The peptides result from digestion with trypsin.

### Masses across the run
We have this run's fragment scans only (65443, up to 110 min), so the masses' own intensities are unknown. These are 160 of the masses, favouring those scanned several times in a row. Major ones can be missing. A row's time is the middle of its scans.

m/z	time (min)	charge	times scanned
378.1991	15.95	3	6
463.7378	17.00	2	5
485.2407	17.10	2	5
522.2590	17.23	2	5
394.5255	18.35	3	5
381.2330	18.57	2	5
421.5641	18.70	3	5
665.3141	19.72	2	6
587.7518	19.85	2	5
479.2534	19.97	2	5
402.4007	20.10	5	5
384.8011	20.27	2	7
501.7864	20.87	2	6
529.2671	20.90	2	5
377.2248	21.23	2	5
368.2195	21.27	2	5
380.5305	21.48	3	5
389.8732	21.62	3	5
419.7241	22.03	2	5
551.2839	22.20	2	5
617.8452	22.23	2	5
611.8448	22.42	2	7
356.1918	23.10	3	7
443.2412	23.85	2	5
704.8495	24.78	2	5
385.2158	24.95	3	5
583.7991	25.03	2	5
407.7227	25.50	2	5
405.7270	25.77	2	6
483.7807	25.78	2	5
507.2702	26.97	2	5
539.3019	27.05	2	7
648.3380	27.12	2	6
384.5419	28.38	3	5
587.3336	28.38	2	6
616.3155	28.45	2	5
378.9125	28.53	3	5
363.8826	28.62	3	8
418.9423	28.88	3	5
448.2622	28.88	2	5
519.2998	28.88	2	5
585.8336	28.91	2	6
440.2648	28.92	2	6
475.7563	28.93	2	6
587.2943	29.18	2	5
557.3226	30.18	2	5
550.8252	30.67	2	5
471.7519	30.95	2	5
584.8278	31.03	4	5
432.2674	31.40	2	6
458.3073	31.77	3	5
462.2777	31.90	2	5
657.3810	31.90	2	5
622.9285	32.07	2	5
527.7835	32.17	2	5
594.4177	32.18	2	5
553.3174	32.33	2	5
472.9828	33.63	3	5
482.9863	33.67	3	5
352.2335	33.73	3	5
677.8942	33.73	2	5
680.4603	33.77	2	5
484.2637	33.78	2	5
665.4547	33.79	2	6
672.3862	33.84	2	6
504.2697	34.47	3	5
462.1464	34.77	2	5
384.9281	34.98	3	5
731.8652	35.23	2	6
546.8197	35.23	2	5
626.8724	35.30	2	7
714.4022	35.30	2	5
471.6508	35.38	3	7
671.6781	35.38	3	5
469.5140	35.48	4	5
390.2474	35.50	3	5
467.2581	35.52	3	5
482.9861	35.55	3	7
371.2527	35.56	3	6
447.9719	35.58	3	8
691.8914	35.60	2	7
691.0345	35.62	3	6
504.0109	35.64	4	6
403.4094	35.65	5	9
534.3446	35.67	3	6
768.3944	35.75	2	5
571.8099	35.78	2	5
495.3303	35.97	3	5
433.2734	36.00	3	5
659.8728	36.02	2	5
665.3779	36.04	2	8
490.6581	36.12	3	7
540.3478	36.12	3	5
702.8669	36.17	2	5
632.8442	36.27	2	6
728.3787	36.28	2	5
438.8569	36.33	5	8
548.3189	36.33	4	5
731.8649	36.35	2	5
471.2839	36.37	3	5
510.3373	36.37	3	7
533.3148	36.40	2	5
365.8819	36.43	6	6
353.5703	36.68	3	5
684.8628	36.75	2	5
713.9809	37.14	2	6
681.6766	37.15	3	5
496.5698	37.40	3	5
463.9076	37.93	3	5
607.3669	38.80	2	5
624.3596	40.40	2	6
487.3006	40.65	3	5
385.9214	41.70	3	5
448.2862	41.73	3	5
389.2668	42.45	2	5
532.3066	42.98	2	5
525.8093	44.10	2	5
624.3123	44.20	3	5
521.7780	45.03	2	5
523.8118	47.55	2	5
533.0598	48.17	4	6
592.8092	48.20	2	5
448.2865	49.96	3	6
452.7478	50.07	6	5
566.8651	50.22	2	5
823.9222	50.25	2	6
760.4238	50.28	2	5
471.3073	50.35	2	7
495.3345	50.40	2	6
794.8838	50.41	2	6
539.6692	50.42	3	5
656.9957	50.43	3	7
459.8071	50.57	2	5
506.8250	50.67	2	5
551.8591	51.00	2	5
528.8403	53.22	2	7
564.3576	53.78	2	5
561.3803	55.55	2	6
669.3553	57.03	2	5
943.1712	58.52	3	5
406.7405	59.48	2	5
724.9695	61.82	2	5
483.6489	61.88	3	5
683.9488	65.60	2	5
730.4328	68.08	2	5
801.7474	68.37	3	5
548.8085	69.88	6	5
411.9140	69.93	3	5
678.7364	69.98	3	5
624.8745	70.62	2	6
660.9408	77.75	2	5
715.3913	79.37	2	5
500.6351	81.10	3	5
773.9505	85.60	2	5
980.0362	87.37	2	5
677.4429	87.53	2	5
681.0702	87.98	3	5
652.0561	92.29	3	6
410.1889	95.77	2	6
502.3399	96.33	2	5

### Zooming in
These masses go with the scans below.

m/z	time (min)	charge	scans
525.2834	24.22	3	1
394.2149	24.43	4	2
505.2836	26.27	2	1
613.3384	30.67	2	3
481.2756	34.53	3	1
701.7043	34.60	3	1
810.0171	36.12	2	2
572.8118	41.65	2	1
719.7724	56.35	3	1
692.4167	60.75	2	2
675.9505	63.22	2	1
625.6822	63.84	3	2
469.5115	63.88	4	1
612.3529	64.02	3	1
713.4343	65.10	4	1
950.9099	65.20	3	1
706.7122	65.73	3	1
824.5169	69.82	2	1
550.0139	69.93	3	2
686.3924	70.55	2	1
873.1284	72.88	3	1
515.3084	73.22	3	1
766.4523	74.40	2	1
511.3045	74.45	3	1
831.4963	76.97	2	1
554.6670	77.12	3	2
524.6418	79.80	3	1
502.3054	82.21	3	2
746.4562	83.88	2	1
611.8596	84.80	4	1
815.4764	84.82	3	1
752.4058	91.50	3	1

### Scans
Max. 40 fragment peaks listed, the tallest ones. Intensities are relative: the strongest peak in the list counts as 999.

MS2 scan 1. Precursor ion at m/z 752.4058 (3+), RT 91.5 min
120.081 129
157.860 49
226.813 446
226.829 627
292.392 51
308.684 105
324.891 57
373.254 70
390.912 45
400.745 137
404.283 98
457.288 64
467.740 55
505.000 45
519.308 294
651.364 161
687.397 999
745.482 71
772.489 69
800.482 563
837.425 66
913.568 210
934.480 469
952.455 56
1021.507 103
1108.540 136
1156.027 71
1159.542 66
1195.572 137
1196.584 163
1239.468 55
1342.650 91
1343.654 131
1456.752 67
Peak annotations: 120.081 [imm F] | 373.254 [y3] | 404.283 [b1] | 467.740 [y8^2+] | 519.308 [b2] | 651.364 [y5] | 687.397 [b4] | 772.489 [a5] | 800.482 [b5] | 837.425 [y7] | 913.568 [b6] | 934.480 [y8] | 1021.507 [y9] | 1108.540 [y10] | 1195.572 [y11] | 1196.584 [y11 iso1] | 1342.650 [y12] | 1343.654 [y12 iso1]
First choice: (+304.21)-VDPAILFSSSPGEMFVVR - 99%

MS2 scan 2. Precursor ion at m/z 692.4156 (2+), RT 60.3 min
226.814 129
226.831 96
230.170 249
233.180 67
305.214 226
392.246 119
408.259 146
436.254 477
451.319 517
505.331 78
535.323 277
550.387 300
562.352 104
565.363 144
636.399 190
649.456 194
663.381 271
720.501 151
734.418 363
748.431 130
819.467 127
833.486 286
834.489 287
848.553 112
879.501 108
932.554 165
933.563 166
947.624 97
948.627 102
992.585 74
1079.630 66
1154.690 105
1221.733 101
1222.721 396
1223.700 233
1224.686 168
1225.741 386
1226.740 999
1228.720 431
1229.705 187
Peak annotations: 305.214 [cleaved tag] | 392.246 [b1] | 451.319 [y1] | 505.331 [b2] | 562.352 [b3] | 565.363 [y2] | 636.399 [y3] | 748.431 [b4] | 819.467 [b5] | 879.501 [y5] | 992.585 [y6]
First choice: (+304.21)-SLGWANK(+304.21) - 99%

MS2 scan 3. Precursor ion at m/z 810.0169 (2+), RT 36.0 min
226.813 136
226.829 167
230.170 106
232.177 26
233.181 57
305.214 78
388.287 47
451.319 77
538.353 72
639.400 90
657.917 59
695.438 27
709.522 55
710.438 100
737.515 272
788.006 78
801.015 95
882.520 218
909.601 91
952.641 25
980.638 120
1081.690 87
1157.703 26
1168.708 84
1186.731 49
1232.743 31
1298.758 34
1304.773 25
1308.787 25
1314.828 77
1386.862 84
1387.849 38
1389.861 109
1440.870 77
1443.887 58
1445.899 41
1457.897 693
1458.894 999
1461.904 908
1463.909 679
Peak annotations: 305.214 [cleaved tag] | 451.319 [y1] | 538.353 [y2] | 639.400 [y3] | 709.522 [a1] | 710.438 [y4] | 737.515 [b1] | 801.015 [prec-18^2+] | 882.520 [y6] | 909.601 [b3] | 952.641 [a4] | 980.638 [b4] | 1081.690 [b5] | 1168.708 [b6]
First choice: (+304.21)-K(+304.21)ATATSK(+304.21) - 99%

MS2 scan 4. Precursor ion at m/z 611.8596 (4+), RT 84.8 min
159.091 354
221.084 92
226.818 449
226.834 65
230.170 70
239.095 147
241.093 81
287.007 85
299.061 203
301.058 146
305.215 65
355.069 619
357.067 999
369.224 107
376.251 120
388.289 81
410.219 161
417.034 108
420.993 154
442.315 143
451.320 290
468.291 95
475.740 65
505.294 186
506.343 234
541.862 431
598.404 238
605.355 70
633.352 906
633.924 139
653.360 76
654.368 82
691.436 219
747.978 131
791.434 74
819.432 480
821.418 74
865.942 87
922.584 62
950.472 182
Peak annotations: 159.091 [imm W] | 305.215 [cleaved tag] | 376.251 [b1] | 442.315 [y2^2+] | 451.320 [y1] | 505.294 [b2] | 506.343 [y3^2+] | 541.862 [y4^2+] | 598.404 [y5^2+] | 605.355 [a3] | 633.352 [b3] | 633.924 [y6^2+] | 691.436 [y7^2+] | 747.978 [y8^2+] | 791.434 [a4] | 819.432 [b4] | 950.472 [b5]
First choice: (+304.21)-AEQWMLDALAQK(+304.21)K(+304.21) - 50%; (+304.21)-AEQWMIDALAQK(+304.21)K(+304.21) - 50%

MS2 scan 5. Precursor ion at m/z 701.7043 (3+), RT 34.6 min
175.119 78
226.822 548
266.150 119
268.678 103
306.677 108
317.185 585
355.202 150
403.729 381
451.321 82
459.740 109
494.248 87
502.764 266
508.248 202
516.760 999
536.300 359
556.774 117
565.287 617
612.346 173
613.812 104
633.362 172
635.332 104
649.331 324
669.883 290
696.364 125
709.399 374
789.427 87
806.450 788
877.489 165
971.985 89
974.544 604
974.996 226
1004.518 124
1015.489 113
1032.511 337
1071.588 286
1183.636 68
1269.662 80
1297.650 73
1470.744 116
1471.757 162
Peak annotations: 175.119 [y1] | 266.150 [internal-PPA] | 306.677 [y6^2+] | 317.185 [b3^2+] | 355.202 [y7^2+] | 403.729 [y8^2+] | 459.740 [b6^2+] | 508.248 [b7-17^2+] | 516.760 [b7^2+] | 536.300 [y11^2+] | 556.774 [b8-17^2+] | 565.287 [b8^2+] | 612.346 [y6] | 613.812 [b9^2+] | 633.362 [b3] | 649.331 [b10^2+] | 709.399 [y7] | 789.427 [y8-17] | 806.450 [y8] | 877.489 [y9] | 974.544 [y10] | 1004.518 [a7] | 1015.489 [b7-17] | 1032.511 [b7] | 1071.588 [y11] | 1269.662 [a10] | 1297.650 [b10] | 1470.744 [y15] | 1471.757 [y15 iso1]
First choice: (+304.21)-RGN(+0.98)GNNNPPAPPPPGSVR - 98%

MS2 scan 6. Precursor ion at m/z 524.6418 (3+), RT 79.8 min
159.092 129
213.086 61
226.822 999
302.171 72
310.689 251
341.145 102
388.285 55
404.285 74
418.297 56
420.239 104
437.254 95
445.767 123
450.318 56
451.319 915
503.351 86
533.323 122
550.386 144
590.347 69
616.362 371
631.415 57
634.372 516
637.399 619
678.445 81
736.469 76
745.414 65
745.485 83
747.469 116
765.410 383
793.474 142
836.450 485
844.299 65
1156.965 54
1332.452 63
Peak annotations: 159.092 [imm W] | 310.689 [y2-17^2+] | 420.239 [b1] | 451.319 [y1] | 533.323 [b2] | 616.362 [b3-18] | 634.372 [b3] | 637.399 [y2] | 736.469 [y3] | 765.410 [b4] | 836.450 [b5]
First choice: (+304.21)-DLTMAVWK(+304.21) - 99%

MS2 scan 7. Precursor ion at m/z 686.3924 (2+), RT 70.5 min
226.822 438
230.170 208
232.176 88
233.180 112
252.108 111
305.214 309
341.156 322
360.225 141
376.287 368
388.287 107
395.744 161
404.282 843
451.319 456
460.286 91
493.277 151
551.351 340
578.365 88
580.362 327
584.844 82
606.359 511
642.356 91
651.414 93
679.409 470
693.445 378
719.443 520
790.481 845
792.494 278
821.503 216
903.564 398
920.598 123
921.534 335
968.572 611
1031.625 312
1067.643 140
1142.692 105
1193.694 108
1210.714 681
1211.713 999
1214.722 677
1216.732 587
Peak annotations: 305.214 [cleaved tag] | 341.156 [y3] | 493.277 [b2] | 578.365 [a3] | 584.844 [b8^2+] | 606.359 [b3] | 719.443 [b4] | 790.481 [b5] | 903.564 [b6] | 1031.625 [b7]
First choice: (+304.21)-GMLIALQHNA - 90%

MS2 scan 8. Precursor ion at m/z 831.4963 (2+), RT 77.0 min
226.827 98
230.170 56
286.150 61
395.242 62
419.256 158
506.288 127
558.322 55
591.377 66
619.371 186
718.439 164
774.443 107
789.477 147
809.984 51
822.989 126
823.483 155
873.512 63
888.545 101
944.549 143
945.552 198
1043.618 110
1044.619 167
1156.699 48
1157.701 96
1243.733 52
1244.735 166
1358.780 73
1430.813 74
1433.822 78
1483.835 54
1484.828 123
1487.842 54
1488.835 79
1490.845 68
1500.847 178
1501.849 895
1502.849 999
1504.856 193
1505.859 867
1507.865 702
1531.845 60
Peak annotations: 286.150 [y2-17] | 419.256 [b1] | 506.288 [b2] | 591.377 [a3] | 619.371 [b3] | 718.439 [b4] | 774.443 [y7] | 789.477 [b5] | 822.989 [prec-17^2+] | 873.512 [y8] | 888.545 [b6] | 944.549 [y9] | 1043.618 [y10] | 1156.699 [y11] | 1243.733 [y12]
First choice: (+304.21)-NSLVAVSTGLLQR - 99%

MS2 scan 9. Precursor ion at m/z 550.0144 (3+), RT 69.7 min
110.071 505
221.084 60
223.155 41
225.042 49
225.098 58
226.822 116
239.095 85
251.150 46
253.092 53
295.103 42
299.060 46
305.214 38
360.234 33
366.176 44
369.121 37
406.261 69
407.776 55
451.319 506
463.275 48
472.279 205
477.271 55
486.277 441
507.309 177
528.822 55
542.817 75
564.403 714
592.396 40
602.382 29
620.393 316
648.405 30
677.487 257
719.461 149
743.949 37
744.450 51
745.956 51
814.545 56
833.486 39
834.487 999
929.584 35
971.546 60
Peak annotations: 110.071 [imm H] | 223.155 [internal-HL-28] | 225.098 [internal-DH-28] | 251.150 [internal-HL] | 253.092 [internal-DH] | 305.214 [cleaved tag] | 366.176 [internal-DHL] | 406.261 [b1] | 407.776 [y4^2+] | 451.319 [y1] | 477.271 [b6-18^2+] | 486.277 [b6^2+] | 507.309 [b2] | 542.817 [b7^2+] | 564.403 [y2] | 592.396 [a3] | 602.382 [b3-18] | 620.393 [b3] | 677.487 [y3] | 719.461 [b4] | 814.545 [y4] | 834.487 [b5] | 971.546 [b6]
First choice: (+304.21)-TTLVDHLIK(+304.21) - 99%

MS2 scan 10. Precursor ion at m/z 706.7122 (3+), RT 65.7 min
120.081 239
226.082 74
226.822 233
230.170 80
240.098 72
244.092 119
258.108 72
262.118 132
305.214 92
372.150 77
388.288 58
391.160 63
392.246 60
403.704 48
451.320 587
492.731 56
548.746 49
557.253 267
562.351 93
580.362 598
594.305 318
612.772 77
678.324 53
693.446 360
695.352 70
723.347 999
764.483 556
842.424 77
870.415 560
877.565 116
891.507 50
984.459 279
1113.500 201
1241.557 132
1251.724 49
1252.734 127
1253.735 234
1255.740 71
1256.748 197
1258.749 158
Peak annotations: 120.081 [imm F] | 226.082 [internal-NE-18] | 240.098 [internal-EQ-18] | 244.092 [internal-NE] | 258.108 [internal-EQ] | 262.118 [internal-FN] | 305.214 [cleaved tag] | 372.150 [internal-NEQ] | 391.160 [internal-EFN] | 392.246 [b1] | 451.320 [y1] | 562.351 [y2-18] | 580.362 [y2] | 594.305 [b3] | 693.446 [y3] | 695.352 [a4] | 723.347 [b4] | 764.483 [y4] | 842.424 [a5] | 870.415 [b5] | 877.565 [y5] | 984.459 [b6] | 1113.500 [b7] | 1241.557 [b8]
First choice: (+304.21)-SSDEFNEQIALEK(+304.21) - 99%

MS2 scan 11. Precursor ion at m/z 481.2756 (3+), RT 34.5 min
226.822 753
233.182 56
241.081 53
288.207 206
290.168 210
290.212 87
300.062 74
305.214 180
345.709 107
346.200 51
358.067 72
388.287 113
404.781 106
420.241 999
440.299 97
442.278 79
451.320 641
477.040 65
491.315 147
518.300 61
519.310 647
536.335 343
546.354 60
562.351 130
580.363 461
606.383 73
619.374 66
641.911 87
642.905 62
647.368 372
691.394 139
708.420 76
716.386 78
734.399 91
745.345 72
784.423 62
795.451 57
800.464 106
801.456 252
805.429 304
Peak annotations: 305.214 [cleaved tag] | 345.709 [y3-18^2+] | 346.200 [y3-17^2+] | 420.241 [b1] | 451.320 [y1] | 491.315 [a2] | 519.310 [b2] | 562.351 [y2-18] | 580.363 [y2] | 619.374 [a3] | 647.368 [b3] | 691.394 [y3-17] | 708.420 [y3] | 716.386 [b4-18] | 734.399 [b4] | 795.451 [y4]
First choice: (+304.21)-DVQSQEK(+304.21) - 95%

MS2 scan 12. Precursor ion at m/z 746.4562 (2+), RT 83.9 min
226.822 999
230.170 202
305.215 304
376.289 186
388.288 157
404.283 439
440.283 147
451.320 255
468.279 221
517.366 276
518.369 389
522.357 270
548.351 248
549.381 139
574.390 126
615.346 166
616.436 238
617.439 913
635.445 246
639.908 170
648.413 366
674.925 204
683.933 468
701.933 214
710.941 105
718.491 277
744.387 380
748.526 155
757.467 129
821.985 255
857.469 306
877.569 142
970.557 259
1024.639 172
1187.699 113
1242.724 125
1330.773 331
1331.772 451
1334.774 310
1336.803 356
Peak annotations: 305.215 [cleaved tag] | 440.283 [a1] | 468.279 [b1] | 522.357 [y2] | 615.346 [b2] | 635.445 [y3] | 701.933 [b6^2+] | 744.387 [b3] | 748.526 [y4] | 857.469 [b4] | 877.569 [y5] | 970.557 [b5] | 1024.639 [y6]
First choice: (+304.21)-YFEILK(+304.21)A - 99%

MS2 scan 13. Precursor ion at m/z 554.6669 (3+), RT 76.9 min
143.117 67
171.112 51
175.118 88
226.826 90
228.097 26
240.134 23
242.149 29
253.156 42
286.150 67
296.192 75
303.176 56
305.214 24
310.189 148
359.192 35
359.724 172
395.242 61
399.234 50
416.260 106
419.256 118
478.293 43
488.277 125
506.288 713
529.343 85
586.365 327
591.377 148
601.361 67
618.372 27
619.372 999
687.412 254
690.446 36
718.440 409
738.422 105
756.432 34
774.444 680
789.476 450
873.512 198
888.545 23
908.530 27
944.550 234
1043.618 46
Same neutral mass as scan 8, in a different charge state and at about the same time. The peaks in common include that scan's b3, b4, b5, b6, y7, y8, y9 and y10.
Peak annotations: 143.117 [internal-VA-28] | 171.112 [internal-VA] | 175.118 [y1] | 242.149 [internal-LQ] | 286.150 [y2-17] | 303.176 [y2] | 305.214 [cleaved tag] | 359.192 [internal-AVST] | 399.234 [y3-17] | 416.260 [y3] | 419.256 [b1] | 478.293 [a2] | 488.277 [b2-18] | 506.288 [b2] | 529.343 [y4] | 586.365 [y5] | 591.377 [a3] | 601.361 [b3-18] | 619.372 [b3] | 687.412 [y6] | 690.446 [a4] | 718.440 [b4] | 756.432 [y7-18] | 774.444 [y7] | 789.476 [b5] | 873.512 [y8] | 888.545 [b6] | 944.550 [y9] | 1043.618 [y10]
First choice: (+304.21)-NSLVAVSTGLLQR - 99%

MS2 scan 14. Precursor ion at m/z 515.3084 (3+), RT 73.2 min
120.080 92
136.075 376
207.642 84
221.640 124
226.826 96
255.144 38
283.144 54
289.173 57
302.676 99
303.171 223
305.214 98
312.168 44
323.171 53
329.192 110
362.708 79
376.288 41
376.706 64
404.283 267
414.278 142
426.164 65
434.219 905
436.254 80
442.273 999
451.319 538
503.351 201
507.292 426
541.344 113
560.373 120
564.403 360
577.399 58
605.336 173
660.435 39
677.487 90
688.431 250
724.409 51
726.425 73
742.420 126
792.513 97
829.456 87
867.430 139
Peak annotations: 120.080 [imm F] | 136.075 [imm Y] | 221.640 [b1^2+] | 303.171 [b2^2+] | 305.214 [cleaved tag] | 376.706 [b3^2+] | 414.278 [a1] | 426.164 [internal-YFD] | 434.219 [b4^2+] | 442.273 [b1] | 451.319 [y1] | 564.403 [y2] | 605.336 [b2] | 677.487 [y3] | 724.409 [a3] | 792.513 [y4] | 867.430 [b4]
First choice: (+304.21)-HYFDLLK(+304.21) - 99%

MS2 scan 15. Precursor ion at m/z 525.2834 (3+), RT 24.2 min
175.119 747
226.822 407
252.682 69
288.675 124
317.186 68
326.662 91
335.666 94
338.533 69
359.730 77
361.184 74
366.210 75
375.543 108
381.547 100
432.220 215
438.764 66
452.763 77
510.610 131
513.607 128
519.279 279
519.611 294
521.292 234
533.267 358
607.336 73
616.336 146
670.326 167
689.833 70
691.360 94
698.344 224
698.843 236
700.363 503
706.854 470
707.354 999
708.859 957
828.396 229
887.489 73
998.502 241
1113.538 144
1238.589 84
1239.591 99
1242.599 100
Peak annotations: 175.119 [y1] | 288.675 [b2^2+] | 317.186 [b3^2+] | 326.662 [y6-18^2+] | 335.666 [y6^2+] | 361.184 [y3] | 432.220 [y4] | 452.763 [b6^2+] | 519.279 [prec-18^3+] | 519.611 [prec-17^3+] | 521.292 [b7^2+] | 533.267 [y5] | 607.336 [b9^2+] | 616.336 [b3-17] | 670.326 [y6] | 691.360 [b11-18^2+] | 700.363 [b11^2+] | 828.396 [y8] | 887.489 [b6-17] | 998.502 [y10] | 1113.538 [y11]
First choice: (+304.21)-RDGIGTHTAADR - 99%

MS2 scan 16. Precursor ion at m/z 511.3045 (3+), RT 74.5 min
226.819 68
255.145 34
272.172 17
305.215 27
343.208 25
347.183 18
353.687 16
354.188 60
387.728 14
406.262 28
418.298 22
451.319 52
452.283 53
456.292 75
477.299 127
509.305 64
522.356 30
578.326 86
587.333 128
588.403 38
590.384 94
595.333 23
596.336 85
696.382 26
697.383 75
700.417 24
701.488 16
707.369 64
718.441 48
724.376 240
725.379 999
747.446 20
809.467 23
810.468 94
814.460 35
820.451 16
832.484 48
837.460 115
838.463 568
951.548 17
Peak annotations: 255.145 [y2-17] | 272.172 [y2] | 305.215 [cleaved tag] | 343.208 [y3] | 406.262 [b1] | 456.292 [y4] | 477.299 [b2] | 587.333 [y5] | 590.384 [b3] | 700.417 [y6] | 718.441 [b4] | 814.460 [y7] | 832.484 [b5]
First choice: (+304.21)-TALQNIMLAPR - 99%

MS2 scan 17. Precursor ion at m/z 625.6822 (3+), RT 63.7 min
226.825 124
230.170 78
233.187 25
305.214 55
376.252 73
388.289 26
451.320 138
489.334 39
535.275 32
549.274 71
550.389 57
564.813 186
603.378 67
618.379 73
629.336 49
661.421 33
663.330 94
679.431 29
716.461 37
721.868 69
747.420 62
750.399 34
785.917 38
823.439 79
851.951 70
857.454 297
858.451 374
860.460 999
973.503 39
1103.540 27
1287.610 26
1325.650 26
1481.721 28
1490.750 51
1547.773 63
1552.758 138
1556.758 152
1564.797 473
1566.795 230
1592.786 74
Peak annotations: 305.214 [cleaved tag] | 376.252 [b1] | 451.320 [y1] | 489.334 [b2] | 550.389 [y2] | 564.813 [y8^2+] | 618.379 [b3] | 629.336 [y9^2+] | 661.421 [y3-18] | 679.431 [y3] | 747.420 [b4] | 750.399 [y11^2+] | 1325.650 [b10]
First choice: (+304.21)-ALEEAGAEVEVK(+304.21) + a sodium ion in place of a proton (+21.982 Da) (site open) - 90%

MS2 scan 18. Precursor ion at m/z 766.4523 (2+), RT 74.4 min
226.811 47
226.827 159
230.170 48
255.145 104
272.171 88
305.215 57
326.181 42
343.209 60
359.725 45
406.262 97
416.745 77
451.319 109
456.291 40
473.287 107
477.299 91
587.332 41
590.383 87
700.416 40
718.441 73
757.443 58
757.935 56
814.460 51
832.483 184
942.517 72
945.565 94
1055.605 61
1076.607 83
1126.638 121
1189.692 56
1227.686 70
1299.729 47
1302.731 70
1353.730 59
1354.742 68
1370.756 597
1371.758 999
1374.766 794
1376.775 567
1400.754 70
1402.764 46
The same neutral mass as scan 16, in a different charge state and at about the same time. Shared peaks include that scan's b4, b5, y2, y3, y4, y5, y6 and y7.
Peak annotations: 255.145 [y2-17] | 272.171 [y2] | 305.215 [cleaved tag] | 326.181 [y3-17] | 343.209 [y3] | 406.262 [b1] | 456.291 [y4] | 477.299 [b2] | 587.332 [y5] | 590.383 [b3] | 700.416 [y6] | 718.441 [b4] | 757.443 [prec-18^2+] | 757.935 [prec-17^2+] | 814.460 [y7] | 832.483 [b5] | 942.517 [y8] | 945.565 [b6] | 1055.605 [y9] | 1076.607 [b7] | 1126.638 [y10] | 1189.692 [b8]
First choice: (+304.21)-TALQNIMLAPR - 99%

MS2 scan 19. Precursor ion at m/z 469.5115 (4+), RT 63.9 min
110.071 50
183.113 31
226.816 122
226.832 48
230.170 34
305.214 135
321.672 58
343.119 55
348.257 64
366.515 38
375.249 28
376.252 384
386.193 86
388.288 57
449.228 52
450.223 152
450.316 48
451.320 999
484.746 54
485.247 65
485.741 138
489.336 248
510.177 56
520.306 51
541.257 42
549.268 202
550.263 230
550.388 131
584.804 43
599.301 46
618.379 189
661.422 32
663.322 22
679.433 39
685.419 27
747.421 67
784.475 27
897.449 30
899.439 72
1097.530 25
Same neutral mass as scan 17, in a different charge state and at about the same time. A modification may sit on another residue here, which would move the fragments between the two sites. Recurring here: that scan's b1, b2, b3, y1, y2 and y3.
Peak annotations: 305.214 [cleaved tag] | 348.257 [a1] | 376.252 [b1] | 451.320 [y1] | 489.336 [b2] | 550.388 [y2] | 618.379 [b3] | 661.422 [y3-18] | 679.433 [y3]
First choice: (+304.21)-ALEEAGAEVEVK(+304.21) + a sodium ion in place of a proton (+21.982 Da) (site open) - 90%

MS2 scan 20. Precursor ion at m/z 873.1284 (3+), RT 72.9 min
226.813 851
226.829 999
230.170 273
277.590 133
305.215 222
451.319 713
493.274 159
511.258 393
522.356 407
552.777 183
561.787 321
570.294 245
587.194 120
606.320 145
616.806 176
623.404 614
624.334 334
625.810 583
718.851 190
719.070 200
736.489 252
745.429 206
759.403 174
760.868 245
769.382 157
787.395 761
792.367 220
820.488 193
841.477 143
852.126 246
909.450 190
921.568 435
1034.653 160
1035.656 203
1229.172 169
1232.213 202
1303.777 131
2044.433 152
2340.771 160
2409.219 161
Peak annotations: 305.215 [cleaved tag] | 451.319 [y1] | 511.258 [b6^2+] | 522.356 [y2] | 552.777 [b7-18^2+] | 561.787 [b7^2+] | 606.320 [b3-18] | 616.806 [b8-18^2+] | 623.404 [y3] | 624.334 [b3] | 625.810 [b8^2+] | 718.851 [b9^2+] | 736.489 [y4] | 759.403 [a4] | 769.382 [b4-18] | 787.395 [b4] | 792.367 [b10^2+] | 921.568 [y6] | 1034.653 [y7] | 1035.656 [y7 iso1] | 1303.777 [y9-64]
First choice: (+304.21)-MTSYPHTQWM(+15.99)LGQLTAK(+304.21) - 99%

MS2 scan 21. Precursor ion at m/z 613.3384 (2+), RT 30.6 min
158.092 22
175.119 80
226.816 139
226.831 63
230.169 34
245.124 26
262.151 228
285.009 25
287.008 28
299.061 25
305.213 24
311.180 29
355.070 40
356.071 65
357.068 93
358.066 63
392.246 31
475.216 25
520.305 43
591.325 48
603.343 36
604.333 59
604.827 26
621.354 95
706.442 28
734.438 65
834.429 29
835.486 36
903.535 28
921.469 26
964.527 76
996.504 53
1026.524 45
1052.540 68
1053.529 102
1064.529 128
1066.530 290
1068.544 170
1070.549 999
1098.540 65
Peak annotations: 158.092 [y1-17] | 175.119 [y1] | 245.124 [y2-17] | 262.151 [y2] | 305.213 [cleaved tag] | 392.246 [b1] | 475.216 [y4-17] | 520.305 [b2] | 603.343 [b3-18] | 604.333 [prec-18^2+] | 604.827 [prec-17^2+] | 621.354 [b3] | 706.442 [a4] | 734.438 [b4] | 834.429 [y7] | 835.486 [b5] | 964.527 [b6]
First choice: (+304.21)-SQTITQ(+0.98)SR - 99%

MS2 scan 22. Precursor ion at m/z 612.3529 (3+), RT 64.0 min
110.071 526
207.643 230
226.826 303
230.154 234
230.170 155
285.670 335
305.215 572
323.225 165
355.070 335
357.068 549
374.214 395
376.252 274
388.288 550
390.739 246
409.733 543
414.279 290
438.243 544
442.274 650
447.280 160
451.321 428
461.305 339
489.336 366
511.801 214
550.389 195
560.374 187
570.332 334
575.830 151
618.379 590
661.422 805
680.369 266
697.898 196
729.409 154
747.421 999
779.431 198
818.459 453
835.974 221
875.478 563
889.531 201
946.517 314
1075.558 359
Relative to scan 19, this peptide measures about 39.98 Da lighter. The peaks in common include scan 19's b1, b2, b3, y1 and y2.
Peak annotations: 305.215 [cleaved tag] | 376.252 [b1] | 451.321 [y1] | 489.336 [b2] | 550.389 [y2] | 618.379 [b3] | 661.422 [y3] | 729.409 [b4-18] | 747.421 [b4] | 818.459 [b5] | 875.478 [b6] | 889.531 [y5] | 946.517 [b7] | 1075.558 [b8]
First choice: (+304.21)-ALEEAGAEVE(-18.01)VK(+304.21) - 90%

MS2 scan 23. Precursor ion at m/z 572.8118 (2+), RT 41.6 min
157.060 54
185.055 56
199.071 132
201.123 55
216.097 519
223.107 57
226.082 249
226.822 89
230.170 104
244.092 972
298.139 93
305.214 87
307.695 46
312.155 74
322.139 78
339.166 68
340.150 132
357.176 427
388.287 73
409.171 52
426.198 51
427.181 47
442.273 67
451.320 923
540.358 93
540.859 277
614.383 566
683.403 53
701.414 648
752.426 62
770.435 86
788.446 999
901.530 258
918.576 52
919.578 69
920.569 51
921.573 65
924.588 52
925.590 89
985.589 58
Peak annotations: 201.123 [internal-LS] | 216.097 [a2] | 226.082 [b2-18] | 244.092 [b2] | 305.214 [cleaved tag] | 339.166 [b3-18] | 340.150 [b3-17] | 357.176 [b3] | 426.198 [b4-18] | 427.181 [b4-17] | 451.320 [y1] | 614.383 [y2] | 683.403 [y3-18] | 701.414 [y3] | 770.435 [y4-18] | 788.446 [y4] | 901.530 [y5]
First choice: NELSSYK(+304.21) - 99%

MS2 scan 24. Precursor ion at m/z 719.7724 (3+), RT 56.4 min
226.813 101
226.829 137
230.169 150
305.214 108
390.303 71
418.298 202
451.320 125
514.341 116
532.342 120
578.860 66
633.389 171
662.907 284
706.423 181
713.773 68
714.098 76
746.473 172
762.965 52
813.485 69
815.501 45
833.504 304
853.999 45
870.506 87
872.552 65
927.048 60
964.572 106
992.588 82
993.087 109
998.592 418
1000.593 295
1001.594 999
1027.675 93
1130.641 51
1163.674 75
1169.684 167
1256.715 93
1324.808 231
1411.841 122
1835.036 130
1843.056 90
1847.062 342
Peak annotations: 305.214 [cleaved tag] | 390.303 [a1] | 418.298 [b1] | 451.320 [y1] | 514.341 [y4^2+] | 532.342 [b2] | 578.860 [y5^2+] | 633.389 [b3] | 662.907 [y7^2+] | 706.423 [y8^2+] | 713.773 [prec-18^3+] | 714.098 [prec-17^3+] | 746.473 [b4] | 762.965 [y9^2+] | 813.485 [y10^2+] | 815.501 [b5-18] | 833.504 [b5] | 853.999 [b11^2+] | 870.506 [y11^2+] | 1001.594 [b7] | 1027.675 [y4] | 1130.641 [b8] | 1324.808 [y7] | 1411.841 [y8]
First choice: (+304.21)-LNTLSPAEGSK(+304.21)K(+304.21) - 99%

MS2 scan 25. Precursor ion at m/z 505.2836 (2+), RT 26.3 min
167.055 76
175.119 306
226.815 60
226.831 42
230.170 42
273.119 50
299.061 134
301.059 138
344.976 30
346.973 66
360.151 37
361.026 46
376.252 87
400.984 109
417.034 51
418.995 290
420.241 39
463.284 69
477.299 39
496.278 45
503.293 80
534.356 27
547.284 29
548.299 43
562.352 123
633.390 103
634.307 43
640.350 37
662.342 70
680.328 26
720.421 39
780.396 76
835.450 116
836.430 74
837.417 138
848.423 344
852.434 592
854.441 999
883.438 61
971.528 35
Peak annotations: 175.119 [y1] | 273.119 [y2-17] | 360.151 [y3-17] | 376.252 [b1] | 463.284 [b2] | 496.278 [prec-18^2+] | 534.356 [a3] | 547.284 [y5] | 562.352 [b3] | 633.390 [b4] | 720.421 [b5] | 835.450 [b6]
First choice: (+304.21)-ASVASDR - 99%
Likely co-fragmented peptide: (+304.21)-DAGNPNHSAIGR (3+, m/z 504.93): 503.293 [y5] | 548.299 [b3] | 640.350 [y6] | 662.342 [b4]

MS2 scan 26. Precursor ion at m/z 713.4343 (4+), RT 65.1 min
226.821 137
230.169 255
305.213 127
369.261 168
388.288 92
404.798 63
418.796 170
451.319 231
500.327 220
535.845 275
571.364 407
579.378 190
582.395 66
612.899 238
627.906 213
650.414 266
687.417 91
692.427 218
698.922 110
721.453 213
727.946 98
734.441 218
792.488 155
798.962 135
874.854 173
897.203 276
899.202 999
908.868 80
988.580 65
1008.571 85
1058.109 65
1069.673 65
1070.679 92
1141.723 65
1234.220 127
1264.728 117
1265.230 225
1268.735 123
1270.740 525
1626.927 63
Peak annotations: 305.213 [cleaved tag] | 369.261 [b1^2+] | 418.796 [b2^2+] | 451.319 [y1] | 500.327 [b3^2+] | 535.845 [b4^2+] | 571.364 [b5^2+] | 579.378 [y2] | 612.899 [y6^2+] | 627.906 [b6^2+] | 650.414 [y3] | 692.427 [b7^2+] | 698.922 [y8^2+] | 721.453 [y4] | 727.946 [b8^2+] | 734.441 [y9^2+] | 792.488 [y5] | 798.962 [y10^2+] | 1070.679 [b4] | 1141.723 [b5] | 1626.927 [b10]
First choice: (+304.21)-K(+304.21)VYAAIEAGDK(+304.21)AAAQK(+304.21) - 99%

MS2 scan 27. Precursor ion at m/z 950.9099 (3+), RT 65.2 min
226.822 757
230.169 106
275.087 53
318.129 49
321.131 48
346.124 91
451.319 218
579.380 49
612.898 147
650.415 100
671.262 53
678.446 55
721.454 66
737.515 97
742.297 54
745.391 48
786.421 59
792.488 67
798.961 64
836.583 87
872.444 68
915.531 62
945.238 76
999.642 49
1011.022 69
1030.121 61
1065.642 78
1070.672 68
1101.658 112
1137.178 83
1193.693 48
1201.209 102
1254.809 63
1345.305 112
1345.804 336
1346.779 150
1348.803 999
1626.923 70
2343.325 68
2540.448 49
The same neutral mass as scan 26, in a different charge state and at about the same time. The peaks in common include scan 26's b10, y1, y2, y3, y4, y5, y6^2+ and y10^2+.
Peak annotations: 451.319 [y1] | 579.380 [y2] | 612.898 [y6^2+] | 650.415 [y3] | 721.454 [y4] | 737.515 [b1] | 792.488 [y5] | 798.961 [y10^2+] | 836.583 [b2] | 945.238 [prec-17^3+] | 999.642 [b3] | 1030.121 [b11^2+] | 1065.642 [b12^2+] | 1254.809 [b6] | 1626.923 [b10]
First choice: (+304.21)-K(+304.21)VYAAIEAGDK(+304.21)AAAQK(+304.21) - 99%

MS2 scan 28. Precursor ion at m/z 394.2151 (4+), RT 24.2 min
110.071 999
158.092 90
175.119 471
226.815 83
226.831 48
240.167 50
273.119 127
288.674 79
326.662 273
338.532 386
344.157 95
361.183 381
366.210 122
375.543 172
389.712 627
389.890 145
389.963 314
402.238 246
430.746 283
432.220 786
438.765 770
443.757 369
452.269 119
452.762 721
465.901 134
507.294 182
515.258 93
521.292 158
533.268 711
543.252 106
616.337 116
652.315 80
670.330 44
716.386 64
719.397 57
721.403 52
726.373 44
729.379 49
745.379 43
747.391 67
Same neutral mass as scan 15, at another charge and at about the same time. Recurring here: scan 15's b2^2+, b6^2+, b7^2+, y1, y3, y4, y5 and y6.
Peak annotations: 110.071 [imm H] | 158.092 [y1-17] | 175.119 [y1] | 273.119 [y2-17] | 288.674 [b2^2+] | 326.662 [y6-18^2+] | 344.157 [y3-17] | 361.183 [y3] | 389.712 [prec-18^4+] | 389.963 [prec-18^4+ iso1] | 402.238 [b5^2+] | 432.220 [y4] | 443.757 [b6-18^2+] | 452.762 [b6^2+] | 515.258 [y5-18] | 521.292 [b7^2+] | 533.268 [y5] | 616.337 [b3-17] | 652.315 [y6-18] | 670.330 [y6]
First choice: (+304.21)-RDGIGTHTAADR - 99%

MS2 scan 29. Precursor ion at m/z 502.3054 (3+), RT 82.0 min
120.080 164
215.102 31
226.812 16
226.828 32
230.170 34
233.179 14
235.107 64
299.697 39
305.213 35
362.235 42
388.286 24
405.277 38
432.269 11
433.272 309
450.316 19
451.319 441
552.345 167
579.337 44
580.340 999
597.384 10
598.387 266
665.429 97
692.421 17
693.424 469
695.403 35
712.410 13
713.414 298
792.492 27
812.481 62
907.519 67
Peak annotations: 120.080 [imm F] | 215.102 [internal-VD] | 299.697 [y2^2+] | 305.213 [cleaved tag] | 362.235 [b1] | 405.277 [a2] | 433.272 [b2] | 451.319 [y1] | 552.345 [a3] | 580.340 [b3] | 598.387 [y2] | 665.429 [a4] | 693.424 [b4] | 695.403 [y3-18] | 713.414 [y3] | 792.492 [b5] | 812.481 [y4] | 907.519 [b6]
First choice: (+304.21)-GAFIVDFK(+304.21) - 99%

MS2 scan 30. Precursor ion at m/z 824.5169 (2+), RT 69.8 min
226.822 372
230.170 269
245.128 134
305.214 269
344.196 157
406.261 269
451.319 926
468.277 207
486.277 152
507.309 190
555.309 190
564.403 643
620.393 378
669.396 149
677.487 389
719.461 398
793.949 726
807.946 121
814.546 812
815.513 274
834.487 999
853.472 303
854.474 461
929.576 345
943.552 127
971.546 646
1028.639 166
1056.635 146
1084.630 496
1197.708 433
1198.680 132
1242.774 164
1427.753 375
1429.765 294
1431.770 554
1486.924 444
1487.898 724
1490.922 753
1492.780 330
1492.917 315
The same neutral mass as scan 9, at another charge and at about the same time. Shared peaks include scan 9's b4, b5, b6, b6^2+, y1, y2, y3 and y4.
Peak annotations: 305.214 [cleaved tag] | 406.261 [b1] | 451.319 [y1] | 486.277 [b6^2+] | 507.309 [b2] | 564.403 [y2] | 620.393 [b3] | 677.487 [y3] | 719.461 [b4] | 814.546 [y4] | 815.513 [prec-18^2+] | 834.487 [b5] | 929.576 [y5] | 943.552 [a6] | 971.546 [b6] | 1028.639 [y6] | 1056.635 [a7] | 1084.630 [b7] | 1197.708 [b8] | 1242.774 [y8]
First choice: (+304.21)-TTLVDHLIK(+304.21) - 99%

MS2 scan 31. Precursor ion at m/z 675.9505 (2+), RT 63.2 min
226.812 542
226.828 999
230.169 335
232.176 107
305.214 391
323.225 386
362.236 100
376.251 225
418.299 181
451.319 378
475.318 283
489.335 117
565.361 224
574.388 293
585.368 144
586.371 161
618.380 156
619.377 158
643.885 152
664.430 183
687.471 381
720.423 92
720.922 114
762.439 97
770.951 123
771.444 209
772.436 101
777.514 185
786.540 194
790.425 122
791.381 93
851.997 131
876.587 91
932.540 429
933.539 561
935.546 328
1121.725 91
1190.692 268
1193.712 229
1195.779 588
Peak annotations: 305.214 [cleaved tag] | 362.236 [b1] | 451.319 [y1] | 475.318 [b2] | 565.361 [y2] | 574.388 [b3] | 664.430 [y3] | 687.471 [b4] | 777.514 [y4] | 786.540 [b5] | 876.587 [y5]
First choice: (+304.21)-GIVIVNK(+304.21) - 99%

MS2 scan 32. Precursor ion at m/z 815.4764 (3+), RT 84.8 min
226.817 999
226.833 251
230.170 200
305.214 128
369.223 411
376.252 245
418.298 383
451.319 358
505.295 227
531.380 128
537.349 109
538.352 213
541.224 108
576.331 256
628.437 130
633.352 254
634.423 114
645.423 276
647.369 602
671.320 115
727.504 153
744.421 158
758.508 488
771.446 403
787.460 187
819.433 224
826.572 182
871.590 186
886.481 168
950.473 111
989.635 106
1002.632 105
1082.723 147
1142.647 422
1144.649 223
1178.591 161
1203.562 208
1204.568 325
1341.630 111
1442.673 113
Peak annotations: 305.214 [cleaved tag] | 376.252 [b1] | 451.319 [y1] | 505.295 [b2] | 633.352 [b3] | 819.433 [b4] | 950.473 [b5] | 1082.723 [y4] | 1178.591 [b7]
First choice: (+304.21)-AEQWMLDALAQK(+304.21)K(+304.21) - 50%; (+304.21)-AEQWMIDALAQK(+304.21)K(+304.21) - 50%

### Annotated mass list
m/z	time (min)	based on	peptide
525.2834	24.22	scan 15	(+304.21)-RDGIGTHTAADR
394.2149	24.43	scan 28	(+304.21)-RDGIGTHTAADR
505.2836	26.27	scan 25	(+304.21)-ASVASDR
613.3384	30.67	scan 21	(+304.21)-SQTITQ(+0.98)SR
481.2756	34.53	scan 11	(+304.21)-DVQSQEK(+304.21)
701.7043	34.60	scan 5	(+304.21)-RGN(+0.98)GNNNPPAPPPPGSVR
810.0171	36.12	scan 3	(+304.21)-K(+304.21)ATATSK(+304.21)
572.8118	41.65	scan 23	NELSSYK(+304.21)
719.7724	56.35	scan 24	(+304.21)-LNTLSPAEGSK(+304.21)K(+304.21)
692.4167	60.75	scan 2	(+304.21)-SLGWANK(+304.21)
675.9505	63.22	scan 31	(+304.21)-GIVIVNK(+304.21)
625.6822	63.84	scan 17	(+304.21)-ALEEAGAEVEVK(+304.21) plus a sodium ion in place of a proton (+21.982 Da), site not determined
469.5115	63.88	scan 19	(+304.21)-ALEEAGAEVEVK(+304.21) and a sodium ion in place of a proton (+21.982 Da), position not fixed by the fragments
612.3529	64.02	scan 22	(+304.21)-ALEEAGAEVE(-18.01)VK(+304.21)
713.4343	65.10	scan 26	(+304.21)-K(+304.21)VYAAIEAGDK(+304.21)AAAQK(+304.21)
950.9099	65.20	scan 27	(+304.21)-K(+304.21)VYAAIEAGDK(+304.21)AAAQK(+304.21)
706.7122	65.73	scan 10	(+304.21)-SSDEFNEQIALEK(+304.21)
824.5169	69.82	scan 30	(+304.21)-TTLVDHLIK(+304.21)
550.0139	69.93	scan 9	(+304.21)-TTLVDHLIK(+304.21)
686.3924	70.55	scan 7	(+304.21)-GMLIALQHNA
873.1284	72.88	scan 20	(+304.21)-MTSYPHTQWM(+15.99)LGQLTAK(+304.21)
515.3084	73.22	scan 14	(+304.21)-HYFDLLK(+304.21)
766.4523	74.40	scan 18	(+304.21)-TALQNIMLAPR
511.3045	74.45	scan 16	(+304.21)-TALQNIMLAPR
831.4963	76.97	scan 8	(+304.21)-NSLVAVSTGLLQR
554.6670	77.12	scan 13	(+304.21)-NSLVAVSTGLLQR
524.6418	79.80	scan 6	(+304.21)-DLTMAVWK(+304.21)
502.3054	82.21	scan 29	(+304.21)-GAFIVDFK(+304.21)
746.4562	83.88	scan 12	(+304.21)-YFEILK(+304.21)A
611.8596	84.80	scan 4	(+304.21)-AEQWMLDALAQK(+304.21)K(+304.21) (I or L uncertain)
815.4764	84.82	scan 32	(+304.21)-AEQWMLDALAQK(+304.21)K(+304.21) (I or L uncertain)
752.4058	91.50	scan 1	(+304.21)-VDPAILFSSSPGEMFVVR